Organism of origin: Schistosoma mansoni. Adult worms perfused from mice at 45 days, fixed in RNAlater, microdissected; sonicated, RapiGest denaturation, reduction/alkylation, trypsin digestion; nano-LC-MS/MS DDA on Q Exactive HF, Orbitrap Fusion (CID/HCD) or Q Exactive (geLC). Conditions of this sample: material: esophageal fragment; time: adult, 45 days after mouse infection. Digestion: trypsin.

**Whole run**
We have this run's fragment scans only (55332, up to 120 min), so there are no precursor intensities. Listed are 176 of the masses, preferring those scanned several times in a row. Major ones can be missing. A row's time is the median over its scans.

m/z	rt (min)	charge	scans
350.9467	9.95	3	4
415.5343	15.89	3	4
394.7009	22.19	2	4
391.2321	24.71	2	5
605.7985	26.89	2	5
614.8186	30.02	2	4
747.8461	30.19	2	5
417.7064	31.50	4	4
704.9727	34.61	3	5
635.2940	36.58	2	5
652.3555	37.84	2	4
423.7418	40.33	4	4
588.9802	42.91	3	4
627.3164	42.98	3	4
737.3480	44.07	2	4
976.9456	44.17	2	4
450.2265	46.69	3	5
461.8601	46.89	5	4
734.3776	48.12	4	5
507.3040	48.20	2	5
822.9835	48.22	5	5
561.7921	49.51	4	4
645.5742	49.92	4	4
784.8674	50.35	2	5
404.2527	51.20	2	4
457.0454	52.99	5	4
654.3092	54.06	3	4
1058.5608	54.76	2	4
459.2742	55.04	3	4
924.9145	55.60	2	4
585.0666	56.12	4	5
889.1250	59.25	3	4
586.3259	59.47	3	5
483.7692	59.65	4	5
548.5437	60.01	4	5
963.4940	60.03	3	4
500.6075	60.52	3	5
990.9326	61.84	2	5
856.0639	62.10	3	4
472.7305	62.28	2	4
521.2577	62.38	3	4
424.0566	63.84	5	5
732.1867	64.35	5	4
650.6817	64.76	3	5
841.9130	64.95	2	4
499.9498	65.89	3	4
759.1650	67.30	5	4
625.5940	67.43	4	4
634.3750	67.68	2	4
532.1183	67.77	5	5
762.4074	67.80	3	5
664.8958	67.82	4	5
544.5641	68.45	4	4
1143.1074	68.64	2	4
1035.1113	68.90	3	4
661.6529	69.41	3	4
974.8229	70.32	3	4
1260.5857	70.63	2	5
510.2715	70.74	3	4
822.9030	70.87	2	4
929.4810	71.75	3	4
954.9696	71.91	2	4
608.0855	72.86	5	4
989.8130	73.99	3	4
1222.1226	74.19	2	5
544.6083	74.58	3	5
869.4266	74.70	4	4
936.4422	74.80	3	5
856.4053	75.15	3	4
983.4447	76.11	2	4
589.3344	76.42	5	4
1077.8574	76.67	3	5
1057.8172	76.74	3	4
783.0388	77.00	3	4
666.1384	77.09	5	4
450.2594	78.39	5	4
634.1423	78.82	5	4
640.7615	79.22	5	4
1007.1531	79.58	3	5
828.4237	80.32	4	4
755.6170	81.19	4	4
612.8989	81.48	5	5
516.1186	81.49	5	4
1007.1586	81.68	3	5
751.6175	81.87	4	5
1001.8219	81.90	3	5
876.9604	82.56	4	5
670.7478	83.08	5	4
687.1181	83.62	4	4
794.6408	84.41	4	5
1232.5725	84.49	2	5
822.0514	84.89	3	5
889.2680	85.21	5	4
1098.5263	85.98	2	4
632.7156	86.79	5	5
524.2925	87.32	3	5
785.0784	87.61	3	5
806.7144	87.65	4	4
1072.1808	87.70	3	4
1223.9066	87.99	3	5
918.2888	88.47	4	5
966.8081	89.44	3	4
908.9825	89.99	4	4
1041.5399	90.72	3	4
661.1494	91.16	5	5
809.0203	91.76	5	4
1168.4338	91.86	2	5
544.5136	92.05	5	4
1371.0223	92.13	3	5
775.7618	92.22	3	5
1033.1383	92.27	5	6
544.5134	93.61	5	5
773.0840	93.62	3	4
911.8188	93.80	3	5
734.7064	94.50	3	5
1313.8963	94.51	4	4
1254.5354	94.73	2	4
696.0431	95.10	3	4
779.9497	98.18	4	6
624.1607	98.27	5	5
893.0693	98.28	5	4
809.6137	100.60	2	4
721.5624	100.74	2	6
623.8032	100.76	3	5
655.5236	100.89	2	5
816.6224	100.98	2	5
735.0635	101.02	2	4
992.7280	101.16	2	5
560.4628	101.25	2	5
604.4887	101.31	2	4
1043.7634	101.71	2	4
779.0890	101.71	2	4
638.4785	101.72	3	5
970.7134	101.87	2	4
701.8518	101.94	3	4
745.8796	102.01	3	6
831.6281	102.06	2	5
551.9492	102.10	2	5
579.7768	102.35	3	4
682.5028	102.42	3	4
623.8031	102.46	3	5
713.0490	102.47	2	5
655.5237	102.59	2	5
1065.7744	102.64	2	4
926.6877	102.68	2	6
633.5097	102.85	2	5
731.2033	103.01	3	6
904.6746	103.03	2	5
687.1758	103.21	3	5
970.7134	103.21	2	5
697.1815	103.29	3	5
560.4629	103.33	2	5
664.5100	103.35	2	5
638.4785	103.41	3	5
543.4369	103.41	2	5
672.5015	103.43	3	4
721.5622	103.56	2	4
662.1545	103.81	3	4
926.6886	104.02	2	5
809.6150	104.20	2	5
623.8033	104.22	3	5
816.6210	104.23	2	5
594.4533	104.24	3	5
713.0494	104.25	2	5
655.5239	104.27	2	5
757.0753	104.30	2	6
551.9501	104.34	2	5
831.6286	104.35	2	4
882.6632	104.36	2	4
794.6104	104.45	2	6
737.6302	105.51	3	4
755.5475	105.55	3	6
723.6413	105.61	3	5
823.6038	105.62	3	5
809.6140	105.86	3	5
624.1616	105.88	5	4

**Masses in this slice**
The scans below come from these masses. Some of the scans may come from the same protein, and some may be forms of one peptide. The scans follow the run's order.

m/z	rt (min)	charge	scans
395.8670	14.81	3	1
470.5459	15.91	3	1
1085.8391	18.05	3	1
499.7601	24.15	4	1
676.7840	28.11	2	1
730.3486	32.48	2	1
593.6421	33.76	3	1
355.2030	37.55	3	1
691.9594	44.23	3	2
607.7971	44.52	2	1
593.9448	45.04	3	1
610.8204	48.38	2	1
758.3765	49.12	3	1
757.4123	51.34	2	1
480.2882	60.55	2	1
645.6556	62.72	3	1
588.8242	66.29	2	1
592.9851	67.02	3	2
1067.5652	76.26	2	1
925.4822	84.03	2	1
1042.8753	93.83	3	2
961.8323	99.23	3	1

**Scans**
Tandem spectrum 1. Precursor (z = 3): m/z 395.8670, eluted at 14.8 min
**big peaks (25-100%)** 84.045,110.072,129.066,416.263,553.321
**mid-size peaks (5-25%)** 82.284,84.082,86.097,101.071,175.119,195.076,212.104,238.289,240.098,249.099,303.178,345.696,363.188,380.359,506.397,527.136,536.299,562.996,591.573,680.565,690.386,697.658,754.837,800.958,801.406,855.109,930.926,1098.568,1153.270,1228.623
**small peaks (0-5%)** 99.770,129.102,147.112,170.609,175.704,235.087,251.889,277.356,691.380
Fragment annotation:
- a1, 84.045
- Imm-L/I, 86.097
- Imm-Q, 101.071
- Imm-H, 110.072
- y1, 175.119
- a2, 212.104
- b2, 240.098
- y2, 303.178
- y5^2, 345.696
- y3, 416.263
- y4-NH3, 536.299
- y4, 553.321
- y5, 690.386
- y6-NH3, 801.406
First choice: (-17.03)-QQQQHHIQR
Est. probability: 0.99
Source protein: Anion exchange protein (G4VMR3)

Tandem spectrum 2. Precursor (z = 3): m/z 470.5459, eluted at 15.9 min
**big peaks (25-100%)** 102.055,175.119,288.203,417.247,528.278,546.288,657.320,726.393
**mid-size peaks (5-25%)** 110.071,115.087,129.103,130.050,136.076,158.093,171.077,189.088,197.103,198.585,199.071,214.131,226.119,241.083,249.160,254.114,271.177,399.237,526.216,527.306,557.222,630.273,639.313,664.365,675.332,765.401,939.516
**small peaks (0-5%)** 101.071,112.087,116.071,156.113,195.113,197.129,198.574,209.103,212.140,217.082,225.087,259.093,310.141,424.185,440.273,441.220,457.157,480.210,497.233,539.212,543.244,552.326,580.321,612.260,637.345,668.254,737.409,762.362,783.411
Fragment annotation: none
First choice: unassigned

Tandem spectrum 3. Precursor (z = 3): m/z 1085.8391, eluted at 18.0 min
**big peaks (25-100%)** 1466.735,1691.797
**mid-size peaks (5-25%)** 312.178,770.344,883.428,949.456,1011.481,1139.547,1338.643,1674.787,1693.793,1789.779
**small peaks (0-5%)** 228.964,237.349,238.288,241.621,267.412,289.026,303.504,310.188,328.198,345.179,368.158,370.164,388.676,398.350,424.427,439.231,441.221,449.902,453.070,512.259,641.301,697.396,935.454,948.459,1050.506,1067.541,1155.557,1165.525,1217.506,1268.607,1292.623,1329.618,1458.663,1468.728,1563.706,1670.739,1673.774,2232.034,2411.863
Fragment annotation: none
First choice: no confident match

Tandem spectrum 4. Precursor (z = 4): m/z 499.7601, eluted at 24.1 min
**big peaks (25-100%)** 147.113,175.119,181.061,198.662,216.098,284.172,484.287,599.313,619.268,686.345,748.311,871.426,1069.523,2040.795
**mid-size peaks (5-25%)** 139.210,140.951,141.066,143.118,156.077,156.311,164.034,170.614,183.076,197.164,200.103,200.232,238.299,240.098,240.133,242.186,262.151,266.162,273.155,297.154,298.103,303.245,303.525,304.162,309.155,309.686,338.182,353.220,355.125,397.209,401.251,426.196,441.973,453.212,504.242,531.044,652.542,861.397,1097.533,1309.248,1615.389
Fragment annotation:
- y1, 147.113
- b2, 216.098
- y2-H2O, 266.162
- y2, 284.172
- int(SIH), 338.182
- int(DSIH), 453.212
- y4, 484.287
- y5, 599.313
- y6, 686.345
- y8, 871.426
- y10, 1069.523
First choice: SQQADGVIKPTGQSDSIHK
Est. probability: 0.90
Source protein: Anion exchange protein (G4VMR3)
Further peaks fit a co-eluting peptide: KIQHEIEDAEER, 3+, precursor 499.58. Ions: y1 175.119, b2 242.186, y2 304.162, y4 504.242, y5 619.268, y6 748.311, y7 861.397

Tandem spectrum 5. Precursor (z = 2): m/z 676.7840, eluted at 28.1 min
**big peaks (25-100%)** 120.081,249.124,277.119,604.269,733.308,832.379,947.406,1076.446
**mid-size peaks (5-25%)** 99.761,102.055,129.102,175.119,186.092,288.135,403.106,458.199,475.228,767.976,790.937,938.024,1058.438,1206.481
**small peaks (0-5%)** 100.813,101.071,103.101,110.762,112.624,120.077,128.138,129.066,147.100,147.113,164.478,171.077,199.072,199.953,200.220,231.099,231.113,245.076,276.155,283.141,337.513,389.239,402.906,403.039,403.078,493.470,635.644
Fragment annotation:
- Imm-E, 102.055
- Imm-F, 120.081
- y1, 175.119
- int(ED), 245.076
- a2, 249.124
- b2, 277.119
- y4-NH3, 458.199
- y4, 475.228
- y5, 604.269
- y6, 733.308
- y7, 832.379
- y8, 947.406
- y9-H2O, 1058.438
- y9, 1076.446
First choice: FEEDVEENGER
Est. probability: 0.99
Source protein: Anion exchange protein (G4VMR3)

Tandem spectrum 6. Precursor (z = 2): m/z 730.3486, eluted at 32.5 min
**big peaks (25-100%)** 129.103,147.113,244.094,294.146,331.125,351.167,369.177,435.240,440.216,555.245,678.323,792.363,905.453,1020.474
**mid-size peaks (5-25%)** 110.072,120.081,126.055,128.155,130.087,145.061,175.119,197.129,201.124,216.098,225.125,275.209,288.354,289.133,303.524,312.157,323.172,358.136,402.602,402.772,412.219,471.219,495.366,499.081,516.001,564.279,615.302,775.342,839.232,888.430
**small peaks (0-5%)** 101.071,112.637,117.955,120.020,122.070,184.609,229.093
Fragment annotation:
- Imm-Q, 101.071
- y1-H2O, 129.103
- y1-NH3, 130.087
- int(SG), 145.061
- y1, 147.113
- a2, 197.129
- int(LS), 201.124
- int(SGA), 216.098
- b2, 225.125
- int(NN), 229.093
- int(NE), 244.094
- y2, 275.209
- int(C(+57.02)K), 289.133
- b3-H2O, 294.146
- b3, 312.157
- int(SGAD), 331.125
- b4-H2O, 351.167
- int(NNE), 358.136
- b4, 369.177
- a5, 412.219
- y3, 435.240
- b5, 440.216
- int(INNE), 471.219
- b6, 555.245
- y4, 564.279
- y5, 678.323
- y6-NH3, 775.342
- y6, 792.363
- y7-NH3, 888.430
- y7, 905.453
- y8, 1020.474
First choice: (-17.03)-QLSGADINNEC(+57.02)KK
Est. probability: 0.99
Source protein: Anion exchange protein (G4VMR3)

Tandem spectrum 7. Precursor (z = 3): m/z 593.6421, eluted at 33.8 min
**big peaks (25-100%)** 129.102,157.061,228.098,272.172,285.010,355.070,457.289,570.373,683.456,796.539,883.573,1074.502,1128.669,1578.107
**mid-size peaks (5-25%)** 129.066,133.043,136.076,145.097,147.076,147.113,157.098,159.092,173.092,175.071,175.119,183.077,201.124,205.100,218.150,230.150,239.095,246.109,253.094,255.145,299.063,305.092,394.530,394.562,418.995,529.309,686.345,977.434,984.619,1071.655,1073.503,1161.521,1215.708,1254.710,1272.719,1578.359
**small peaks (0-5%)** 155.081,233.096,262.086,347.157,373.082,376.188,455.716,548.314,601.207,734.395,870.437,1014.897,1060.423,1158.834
Fragment annotation:
- Imm-C(cam), 133.043
- int(AT-CO), 145.097
- a2, 147.076
- int(AT-H2O), 155.081
- b2-H2O, 157.061
- int(AT), 173.092
- b2, 175.071
- y1, 175.119
- int(SI), 201.124
- b3-H2O, 228.098
- b3, 246.109
- y2-NH3, 255.145
- int(TC(+57.02)), 262.086
- y2, 272.172
- int(C(+57.02)GS), 305.092
- b4, 347.157
- y4, 457.289
- y5, 570.373
- y6, 683.456
- y7, 796.539
- y8, 883.573
- y9, 984.619
- y10, 1071.655
- y11, 1128.669
- y12, 1215.708
- y13-H2O, 1254.710
- y13, 1272.719
First choice: SSATC(+57.02)GSGSTSILLGKPR
Est. probability: 0.99
Source protein: Peroxidase (A0A5K4F4L5)

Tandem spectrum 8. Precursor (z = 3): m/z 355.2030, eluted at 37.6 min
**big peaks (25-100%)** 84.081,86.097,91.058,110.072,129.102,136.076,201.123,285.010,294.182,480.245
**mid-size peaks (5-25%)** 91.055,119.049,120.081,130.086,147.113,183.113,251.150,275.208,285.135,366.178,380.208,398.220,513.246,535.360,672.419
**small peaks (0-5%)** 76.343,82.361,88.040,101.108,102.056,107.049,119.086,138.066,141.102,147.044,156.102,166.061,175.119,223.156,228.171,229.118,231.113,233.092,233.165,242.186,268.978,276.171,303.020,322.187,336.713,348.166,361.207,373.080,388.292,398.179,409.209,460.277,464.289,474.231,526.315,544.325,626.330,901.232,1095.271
Fragment annotation:
- Imm-K-NH3, 84.081
- Imm-L/I, 86.097
- Imm-D, 88.040
- Imm-K, 101.108
- Imm-H, 110.072
- Imm-F, 120.081
- y1-H2O, 129.102
- y1-NH3, 130.086
- Imm-Y, 136.076
- y1, 147.113
- y2, 275.208
- y5^2, 336.713
- int(DLH), 366.178
- y3, 388.292
- int(LHF), 398.220
- int(DLHF), 513.246
- int(HFLK), 526.315
- y4, 535.360
- y5, 672.419
First choice: YDLHFLKK
Est. probability: 0.99
Source protein: Anion exchange protein (G4VMR3)

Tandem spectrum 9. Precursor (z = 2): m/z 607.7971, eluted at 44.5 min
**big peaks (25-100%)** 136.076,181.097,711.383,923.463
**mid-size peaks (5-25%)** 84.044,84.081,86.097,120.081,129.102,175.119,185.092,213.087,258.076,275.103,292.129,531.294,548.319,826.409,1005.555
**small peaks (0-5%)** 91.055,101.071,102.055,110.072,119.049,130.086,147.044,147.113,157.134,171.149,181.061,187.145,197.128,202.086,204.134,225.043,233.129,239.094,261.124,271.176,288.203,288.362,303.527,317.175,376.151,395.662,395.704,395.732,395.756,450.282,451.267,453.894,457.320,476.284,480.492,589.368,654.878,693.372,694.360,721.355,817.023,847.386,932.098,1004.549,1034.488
Fragment annotation:
- Imm-Q-NH3, 84.044
- Imm-L/I, 86.097
- Imm-Q, 101.071
- Imm-Y, 136.076
- y1, 175.119
- int(PD-CO), 185.092
- int(PD), 213.087
- int(YP-CO), 233.129
- int(YP), 261.124
- y2-NH3, 271.176
- b2-NH3, 275.103
- y2, 288.203
- b2, 292.129
- int(PDY), 376.151
- y3, 451.267
- y4-NH3, 531.294
- y4, 548.319
- y5-NH3, 694.360
- y5, 711.383
- y6, 826.409
- y7, 923.463
- y8-NH3, 1034.488
First choice: YQPDYPYLR
Est. probability: 0.99
Source protein: Anion exchange protein (G4VMR3)

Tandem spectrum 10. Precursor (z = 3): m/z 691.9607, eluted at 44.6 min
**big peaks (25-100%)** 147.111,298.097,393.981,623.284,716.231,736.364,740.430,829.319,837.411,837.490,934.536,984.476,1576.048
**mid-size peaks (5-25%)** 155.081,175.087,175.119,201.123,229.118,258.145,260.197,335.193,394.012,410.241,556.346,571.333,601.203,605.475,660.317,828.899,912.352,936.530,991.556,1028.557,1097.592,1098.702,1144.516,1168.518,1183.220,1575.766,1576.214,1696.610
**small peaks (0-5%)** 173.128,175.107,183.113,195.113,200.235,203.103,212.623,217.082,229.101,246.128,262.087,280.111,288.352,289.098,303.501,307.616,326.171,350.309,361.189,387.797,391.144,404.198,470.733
Fragment annotation:
- y1, 147.111
- b2, 298.097
- y3, 335.193
- b5, 601.203
- y5, 623.284
- b6, 716.231
- y6, 736.364
- b7, 829.319
- y7, 837.411
- b8-H2O, 912.352
- y8, 984.476
- y9, 1144.516
First choice: HC(+57.02)STDDITC(+57.02)FTLC(+57.02)QSTK
Est. probability: 0.99
Source protein: alpha-1,6-mannosyl-glycoprotein 6-beta-N-acetylglucosaminyltransferase (A0A3Q0KJT2)
Further peaks fit a co-eluting peptide: LDYGPPPSPVNVK, 2+, precursor 691.87. Ions: b2 229.118, y5 556.346, y7 740.430, y9 934.536, y10 991.556

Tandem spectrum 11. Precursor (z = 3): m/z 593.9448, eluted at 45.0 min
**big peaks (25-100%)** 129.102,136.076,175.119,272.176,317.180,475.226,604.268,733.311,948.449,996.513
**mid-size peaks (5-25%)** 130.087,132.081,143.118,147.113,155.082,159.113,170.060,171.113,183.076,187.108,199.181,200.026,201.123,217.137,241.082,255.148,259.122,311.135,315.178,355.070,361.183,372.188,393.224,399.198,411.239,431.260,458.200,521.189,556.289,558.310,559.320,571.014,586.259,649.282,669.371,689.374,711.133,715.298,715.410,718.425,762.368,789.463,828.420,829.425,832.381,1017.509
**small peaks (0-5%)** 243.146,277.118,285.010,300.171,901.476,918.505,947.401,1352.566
Compared with scan 5, the neutral mass is about 427.26 Da heavier. Shared peaks include that scan's y1, y4, y5, y6, y7 and y8.
Fragment annotation:
- y1, 175.119
- a2, 272.176
- int(FE), 277.118
- b2, 300.171
- y3, 361.183
- b3-NH3, 411.239
- y4-NH3, 458.200
- y4, 475.226
- int(FEED), 521.189
- b4-NH3, 558.310
- y5-H2O, 586.259
- y5, 604.268
- y6-H2O, 715.298
- y6, 733.311
- y7, 832.381
- y8, 947.401
- b7, 948.449
- y11, 1352.566
First choice: WIKFEEDVEENGER
Est. probability: 0.99
Source protein: Anion exchange protein (G4VMR3)

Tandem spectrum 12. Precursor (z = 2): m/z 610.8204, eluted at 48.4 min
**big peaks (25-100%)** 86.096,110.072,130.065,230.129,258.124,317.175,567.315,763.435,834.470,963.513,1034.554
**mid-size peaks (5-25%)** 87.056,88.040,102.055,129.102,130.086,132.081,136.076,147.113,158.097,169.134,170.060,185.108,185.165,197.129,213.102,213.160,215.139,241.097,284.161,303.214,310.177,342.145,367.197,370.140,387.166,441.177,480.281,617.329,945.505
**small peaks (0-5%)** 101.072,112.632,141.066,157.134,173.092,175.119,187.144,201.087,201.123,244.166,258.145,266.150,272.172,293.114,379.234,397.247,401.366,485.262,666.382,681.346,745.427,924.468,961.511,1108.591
Fragment annotation:
- Imm-L/I, 86.096
- Imm-E, 102.055
- y1-H2O, 129.102
- y1-NH3, 130.086
- Imm-Y, 136.076
- y1, 147.113
- int(PV-CO), 169.134
- int(AE-CO), 173.092
- int(PV), 197.129
- int(AE), 201.087
- int(SL), 201.123
- a2, 230.129
- b2, 258.124
- int(SLG), 258.145
- y5^2, 284.161
- y2, 310.177
- y3, 367.197
- b3, 387.166
- int(PVSL), 397.247
- y4, 480.281
- y5, 567.315
- int(PVSLGY), 617.329
- y6, 666.382
- y7-H2O, 745.427
- y7, 763.435
- y8, 834.470
- y9-H2O, 945.505
- y9, 963.513
- y10, 1034.554
First choice: WAEAPVSLGYK
Est. probability: 0.99
Source protein: Ac45-VOA1_TM domain-containing protein (A0A5K4F373)

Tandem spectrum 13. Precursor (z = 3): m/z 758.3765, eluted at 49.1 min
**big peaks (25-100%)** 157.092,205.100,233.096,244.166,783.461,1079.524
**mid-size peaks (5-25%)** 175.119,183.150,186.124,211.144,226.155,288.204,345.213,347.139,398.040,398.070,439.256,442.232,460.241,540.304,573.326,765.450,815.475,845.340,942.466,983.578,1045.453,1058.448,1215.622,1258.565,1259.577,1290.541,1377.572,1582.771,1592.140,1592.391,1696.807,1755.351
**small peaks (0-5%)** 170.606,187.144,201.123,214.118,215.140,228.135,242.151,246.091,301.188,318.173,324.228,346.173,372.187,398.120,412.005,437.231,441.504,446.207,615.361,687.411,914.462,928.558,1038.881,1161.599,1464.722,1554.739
Fragment annotation:
- int(LP-CO), 183.150
- int(NV-CO), 186.124
- int(SL), 201.123
- a2, 205.100
- int(LP), 211.144
- int(NV), 214.118
- y2-H2O, 226.155
- b2, 233.096
- y2, 244.166
- int(MN), 246.091
- int(LPL), 324.228
- y3, 345.213
- b3, 347.139
- int(PLLD), 439.256
- y4-H2O, 442.232
- b4, 446.207
- y4, 460.241
- int(PLLDT), 540.304
- y5, 573.326
- y7-H2O, 765.450
- y7, 783.461
- y16^2, 914.462
- y9, 983.578
- b11, 1290.541
- b12, 1377.572
First choice: TMNVNEDRNTDSLPLLDTPK
Est. probability: 0.99
Source protein: Anion exchange protein (G4VMR3)

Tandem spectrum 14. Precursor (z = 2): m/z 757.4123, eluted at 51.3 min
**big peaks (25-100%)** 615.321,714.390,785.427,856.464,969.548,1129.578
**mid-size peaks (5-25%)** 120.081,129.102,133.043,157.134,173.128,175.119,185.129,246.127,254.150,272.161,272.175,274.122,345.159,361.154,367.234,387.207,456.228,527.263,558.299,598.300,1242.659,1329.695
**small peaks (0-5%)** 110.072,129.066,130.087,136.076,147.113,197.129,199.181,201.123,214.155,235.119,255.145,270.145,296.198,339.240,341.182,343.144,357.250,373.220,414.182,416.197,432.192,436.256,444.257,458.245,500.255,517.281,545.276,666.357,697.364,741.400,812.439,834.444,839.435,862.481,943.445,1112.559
Fragment annotation:
- Imm-C(cam), 133.043
- a2, 157.134
- int(SL-CO), 173.128
- y1, 175.119
- b2, 185.129
- int(SL), 201.123
- int(LC(+57.02)-CO), 246.127
- b3-H2O, 254.150
- y2-NH3, 255.145
- int(ATP), 270.145
- b3, 272.161
- y2, 272.175
- int(LC(+57.02)), 274.122
- int(SLC(+57.02)-H2O), 343.144
- int(C(+57.02)LA), 345.159
- int(SLC(+57.02)), 361.154
- b4-H2O, 367.234
- y3, 373.220
- int(LC(+57.02)L), 387.207
- int(C(+57.02)LAA), 416.197
- int(ASLC(+57.02)), 432.192
- y4, 444.257
- int(LC(+57.02)LA), 458.245
- a5, 517.281
- b5-H2O, 527.263
- b5, 545.276
- y5, 558.299
- y6-NH3, 598.300
- y6, 615.321
- y7-NH3, 697.364
- y7, 714.390
- y8, 785.427
- y9-NH3, 839.435
- y9, 856.464
- y10, 969.548
- y11-NH3, 1112.559
- y11, 1129.578
- b13, 1242.659
- y13, 1329.695
First choice: LASLC(+57.02)LAAVGNATPR
Est. probability: 0.99
Source protein: Anion exchange protein (G4VMR3)

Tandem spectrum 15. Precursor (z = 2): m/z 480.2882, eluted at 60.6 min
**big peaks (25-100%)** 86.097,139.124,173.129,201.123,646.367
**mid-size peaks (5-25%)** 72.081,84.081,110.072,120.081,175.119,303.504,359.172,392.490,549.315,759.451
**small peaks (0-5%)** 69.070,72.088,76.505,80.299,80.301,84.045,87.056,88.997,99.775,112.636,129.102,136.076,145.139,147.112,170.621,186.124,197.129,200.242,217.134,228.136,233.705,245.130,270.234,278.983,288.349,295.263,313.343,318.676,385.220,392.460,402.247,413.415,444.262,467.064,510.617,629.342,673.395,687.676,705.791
Fragment annotation:
- Imm-L/I, 86.097
- Imm-N, 87.056
- Imm-F, 120.081
- a2, 173.129
- y1, 175.119
- b2, 201.123
- int(PF-CO), 217.134
- int(NI), 228.136
- int(PF), 245.130
- int(PFN), 359.172
- y3-NH3, 385.220
- y3, 402.247
- y4, 549.315
- y5-NH3, 629.342
- y5, 646.367
- y6, 759.451
First choice: SLLPFNIR
Est. probability: 0.98
Source protein: Peroxidase (A0A5K4F4L5)

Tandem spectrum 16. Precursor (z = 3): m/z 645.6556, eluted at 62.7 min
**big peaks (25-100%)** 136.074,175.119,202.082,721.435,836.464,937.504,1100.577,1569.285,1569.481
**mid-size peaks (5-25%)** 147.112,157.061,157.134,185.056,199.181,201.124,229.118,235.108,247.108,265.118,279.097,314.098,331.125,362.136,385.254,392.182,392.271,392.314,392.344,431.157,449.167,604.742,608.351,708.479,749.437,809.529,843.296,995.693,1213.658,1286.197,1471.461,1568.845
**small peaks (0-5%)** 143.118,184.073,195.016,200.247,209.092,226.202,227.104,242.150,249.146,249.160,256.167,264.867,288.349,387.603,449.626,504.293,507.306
Fragment annotation:
- Imm-Y, 136.074
- y1, 175.119
- b2-H2O, 184.073
- b2-NH3, 185.056
- int(DL-CO), 201.124
- b2, 202.082
- int(DL), 229.118
- int(YT-H2O), 247.108
- int(YT), 265.118
- int(YD), 279.097
- b3-NH3, 314.098
- b3, 331.125
- int(YDL), 392.182
- y4, 507.306
- y5, 608.351
- y6, 721.435
- y7, 836.464
- y8, 937.504
- y9, 1100.577
- y10, 1213.658
First choice: SNEYDLIYTDITGFKR
Est. probability: 0.99
Source protein: alpha-1,6-mannosyl-glycoprotein 6-beta-N-acetylglucosaminyltransferase (A0A3Q0KJT2)

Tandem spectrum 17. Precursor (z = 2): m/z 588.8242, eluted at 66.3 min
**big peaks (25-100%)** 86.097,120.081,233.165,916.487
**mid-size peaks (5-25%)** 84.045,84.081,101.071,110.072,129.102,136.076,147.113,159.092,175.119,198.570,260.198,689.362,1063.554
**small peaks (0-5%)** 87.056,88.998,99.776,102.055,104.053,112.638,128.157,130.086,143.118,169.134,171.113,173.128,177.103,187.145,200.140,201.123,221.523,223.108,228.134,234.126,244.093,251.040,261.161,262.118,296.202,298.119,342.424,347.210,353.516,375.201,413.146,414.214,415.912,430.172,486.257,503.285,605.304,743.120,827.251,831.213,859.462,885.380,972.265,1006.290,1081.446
Fragment annotation:
- Imm-Q-NH3, 84.045
- Imm-K-NH3, 84.081
- Imm-L/I, 86.097
- Imm-Q, 101.071
- Imm-F, 120.081
- y1-H2O, 129.102
- y1-NH3, 130.086
- int(GL-CO), 143.118
- y1, 147.113
- Imm-W, 159.092
- int(GL), 171.113
- int(GGL), 228.134
- a2, 233.165
- int(QD), 244.093
- y2, 260.198
- b2, 261.161
- int(FGG), 262.118
- a4, 347.210
- b4, 375.201
- int(GGLW), 414.214
- int(WQD), 430.172
- y4-NH3, 486.257
- y4, 503.285
- y5, 689.362
- y7, 859.462
- y8, 916.487
- y9, 1063.554
First choice: IFGGLWQDIK
Est. probability: 0.99
Source protein: Anion exchange protein (G4VMR3)

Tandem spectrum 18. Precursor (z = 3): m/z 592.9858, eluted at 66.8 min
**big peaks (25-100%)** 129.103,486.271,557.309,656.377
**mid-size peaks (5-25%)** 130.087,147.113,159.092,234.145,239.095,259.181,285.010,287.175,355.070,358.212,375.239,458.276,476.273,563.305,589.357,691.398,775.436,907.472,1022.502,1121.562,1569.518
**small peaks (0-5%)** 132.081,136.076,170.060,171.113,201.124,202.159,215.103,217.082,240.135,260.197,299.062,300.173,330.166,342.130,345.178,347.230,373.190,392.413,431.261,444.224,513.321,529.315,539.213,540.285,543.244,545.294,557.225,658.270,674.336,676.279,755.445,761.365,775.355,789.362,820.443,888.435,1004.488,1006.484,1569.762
Fragment annotation:
- y1-H2O, 129.103
- y1-NH3, 130.087
- y1, 147.113
- Imm-W, 159.092
- y6^2, 345.178
- b6, 656.377
- b7, 755.445
- y8-H2O, 1004.488
- y8, 1022.502
- y9, 1121.562
First choice: FNLIAPVWFEVQGEK
Est. probability: 0.40
Next best: M(+15.99)AMRVSARYFSLLSK with an M+1 precursor 0.05
Source protein: Chitinase domain-containing protein 1 (A0A3Q0KPD1), if the peptide is right
Further peaks fit a co-eluting peptide: NPEDTLSSGVWLSELK, 3+, precursor 592.30. Ions: y2 260.197, y4 476.273, b5 557.225, y5 589.357, y6 775.436

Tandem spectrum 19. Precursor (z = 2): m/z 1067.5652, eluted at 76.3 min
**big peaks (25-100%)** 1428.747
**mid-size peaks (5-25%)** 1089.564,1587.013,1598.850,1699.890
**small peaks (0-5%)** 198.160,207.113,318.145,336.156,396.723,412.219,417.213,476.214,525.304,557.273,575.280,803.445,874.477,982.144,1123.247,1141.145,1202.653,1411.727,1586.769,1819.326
Fragment annotation:
- a2, 207.113
- b3-H2O, 318.145
- b3, 336.156
- b4-H2O, 417.213
- b6-H2O, 575.280
- y7, 874.477
- y9, 1089.564
- y10, 1202.653
- y12-NH3, 1411.727
- y12, 1428.747
- y14, 1598.850
- y15, 1699.890
First choice: AYTVTGIPEINTAWLSEIR
Est. probability: 0.90
Source protein: Chitinase domain-containing protein 1 (A0A3Q0KPD1)

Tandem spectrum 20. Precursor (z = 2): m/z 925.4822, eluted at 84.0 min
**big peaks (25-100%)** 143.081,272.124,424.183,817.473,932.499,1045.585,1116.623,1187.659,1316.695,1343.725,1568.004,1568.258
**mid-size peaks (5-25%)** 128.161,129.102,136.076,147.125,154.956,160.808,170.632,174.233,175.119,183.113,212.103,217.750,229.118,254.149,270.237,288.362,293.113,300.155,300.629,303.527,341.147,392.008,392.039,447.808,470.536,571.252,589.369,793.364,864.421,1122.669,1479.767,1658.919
Fragment annotation:
- Imm-Y, 136.076
- b2, 143.081
- y1, 175.119
- int(EV), 229.118
- b3, 272.124
- int(YE), 293.113
- int(AEV), 300.155
- y5, 589.369
- y7, 817.473
- y8, 932.499
- y9, 1045.585
- y10, 1116.623
- y11, 1187.659
- y12, 1316.695
- y13, 1479.767
First choice: AAEVYEAAIDEVTSILR
Est. probability: 0.99
Source protein: Peroxidase (A0A5K4F4L5)

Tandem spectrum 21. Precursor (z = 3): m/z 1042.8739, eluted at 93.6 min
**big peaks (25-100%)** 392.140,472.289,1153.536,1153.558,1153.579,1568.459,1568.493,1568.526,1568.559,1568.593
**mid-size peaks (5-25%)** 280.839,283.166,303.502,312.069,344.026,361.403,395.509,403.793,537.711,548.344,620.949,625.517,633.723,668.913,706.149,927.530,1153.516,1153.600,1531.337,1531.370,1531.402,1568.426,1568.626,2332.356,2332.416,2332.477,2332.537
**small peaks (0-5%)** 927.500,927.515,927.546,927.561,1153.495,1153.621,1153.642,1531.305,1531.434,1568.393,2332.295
Fragment annotation:
- y4, 472.289
- b9, 927.530
- y10, 1153.558
- b11-H2O, 1153.579
First choice: SRTDLLAGLDEFLSAATVLPPGEWDPSIR
Est. probability: 0.40
Source protein: Anion exchange protein (G4VMR3), if the peptide is right

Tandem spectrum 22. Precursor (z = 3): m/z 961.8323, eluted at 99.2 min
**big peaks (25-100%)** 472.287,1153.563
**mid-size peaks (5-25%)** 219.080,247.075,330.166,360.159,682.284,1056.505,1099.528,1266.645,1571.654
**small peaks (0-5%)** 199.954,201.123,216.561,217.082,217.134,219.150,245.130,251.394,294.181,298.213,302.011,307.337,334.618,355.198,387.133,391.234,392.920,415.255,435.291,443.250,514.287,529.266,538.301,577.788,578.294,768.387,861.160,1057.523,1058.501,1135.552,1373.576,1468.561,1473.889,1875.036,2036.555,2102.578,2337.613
Fragment annotation:
- int(LS), 201.123
- b2, 217.082
- int(LLA), 298.213
- b3, 330.166
- a4, 415.255
- b4, 443.250
- y4, 472.287
- b5, 514.287
- int(PPGEWD), 682.284
- y9, 1056.505
- b10-H2O, 1057.523
- y10-H2O, 1135.552
- y10, 1153.563
- y11, 1266.645
First choice: TDLLAGLDEFLSAATVLPPGEWDPSIR
Est. probability: 0.90
Source protein: Anion exchange protein (G4VMR3)

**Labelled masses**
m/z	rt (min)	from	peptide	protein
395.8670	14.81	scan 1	(-17.03)-QQQQHHIQR	Anion exchange protein (G4VMR3)
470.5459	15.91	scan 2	no label	-
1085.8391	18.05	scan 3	no label	-
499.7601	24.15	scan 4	SQQADGVIKPTGQSDSIHK	Anion exchange protein (G4VMR3)
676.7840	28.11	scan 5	FEEDVEENGER	Anion exchange protein (G4VMR3)
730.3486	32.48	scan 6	(-17.03)-QLSGADINNEC(+57.02)KK	Anion exchange protein (G4VMR3)
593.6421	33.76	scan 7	SSATC(+57.02)GSGSTSILLGKPR	Peroxidase (A0A5K4F4L5)
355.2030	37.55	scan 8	YDLHFLKK	Anion exchange protein (G4VMR3)
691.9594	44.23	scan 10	HC(+57.02)STDDITC(+57.02)FTLC(+57.02)QSTK	alpha-1,6-mannosyl-glycoprotein 6-beta-N-acetylglucosaminyltransferase (A0A3Q0KJT2)
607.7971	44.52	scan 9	YQPDYPYLR	Anion exchange protein (G4VMR3)
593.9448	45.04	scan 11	WIKFEEDVEENGER	Anion exchange protein (G4VMR3)
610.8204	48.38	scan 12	WAEAPVSLGYK	Ac45-VOA1_TM domain-containing protein (A0A5K4F373)
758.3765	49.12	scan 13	TMNVNEDRNTDSLPLLDTPK	Anion exchange protein (G4VMR3)
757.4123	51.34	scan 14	LASLC(+57.02)LAAVGNATPR	Anion exchange protein (G4VMR3)
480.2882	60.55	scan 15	SLLPFNIR	Peroxidase (A0A5K4F4L5)
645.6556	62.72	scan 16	SNEYDLIYTDITGFKR	alpha-1,6-mannosyl-glycoprotein 6-beta-N-acetylglucosaminyltransferase (A0A3Q0KJT2)
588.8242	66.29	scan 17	IFGGLWQDIK	Anion exchange protein (G4VMR3)
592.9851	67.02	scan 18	FNLIAPVWFEVQGEK (only a guess)	Chitinase domain-containing protein 1 (A0A3Q0KPD1), if the peptide is right
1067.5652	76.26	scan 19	AYTVTGIPEINTAWLSEIR	Chitinase domain-containing protein 1 (A0A3Q0KPD1)
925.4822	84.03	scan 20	AAEVYEAAIDEVTSILR	Peroxidase (A0A5K4F4L5)
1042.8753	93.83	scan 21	SRTDLLAGLDEFLSAATVLPPGEWDPSIR (only a guess)	Anion exchange protein (G4VMR3), if the peptide is right
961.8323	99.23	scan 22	TDLLAGLDEFLSAATVLPPGEWDPSIR	Anion exchange protein (G4VMR3)

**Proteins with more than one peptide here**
- Scans 1, 4, 5, 6, 8, 9, 11, 13, 14, 17 and 22: 11 peptides of Anion exchange protein (G4VMR3). These scans cover residues 139-152, 311-318, 405-431, 481-514, 560-569, 1079-1087, 1213-1225, 1335-1354 and 1373-1381 of its 1382 residues. Scan 21 may belong here too.
- Scans 7, 15 and 20: 3 peptides of Peroxidase (A0A5K4F4L5). These scans cover residues 604-620, 888-905 and 954-961 of its 1412 residues.
- Scans 10 and 16: 2 peptides of alpha-1,6-mannosyl-glycoprotein 6-beta-N-acetylglucosaminyltransferase (A0A3Q0KJT2). These scans cover residues 219-235 and 321-336 of its 789 residues.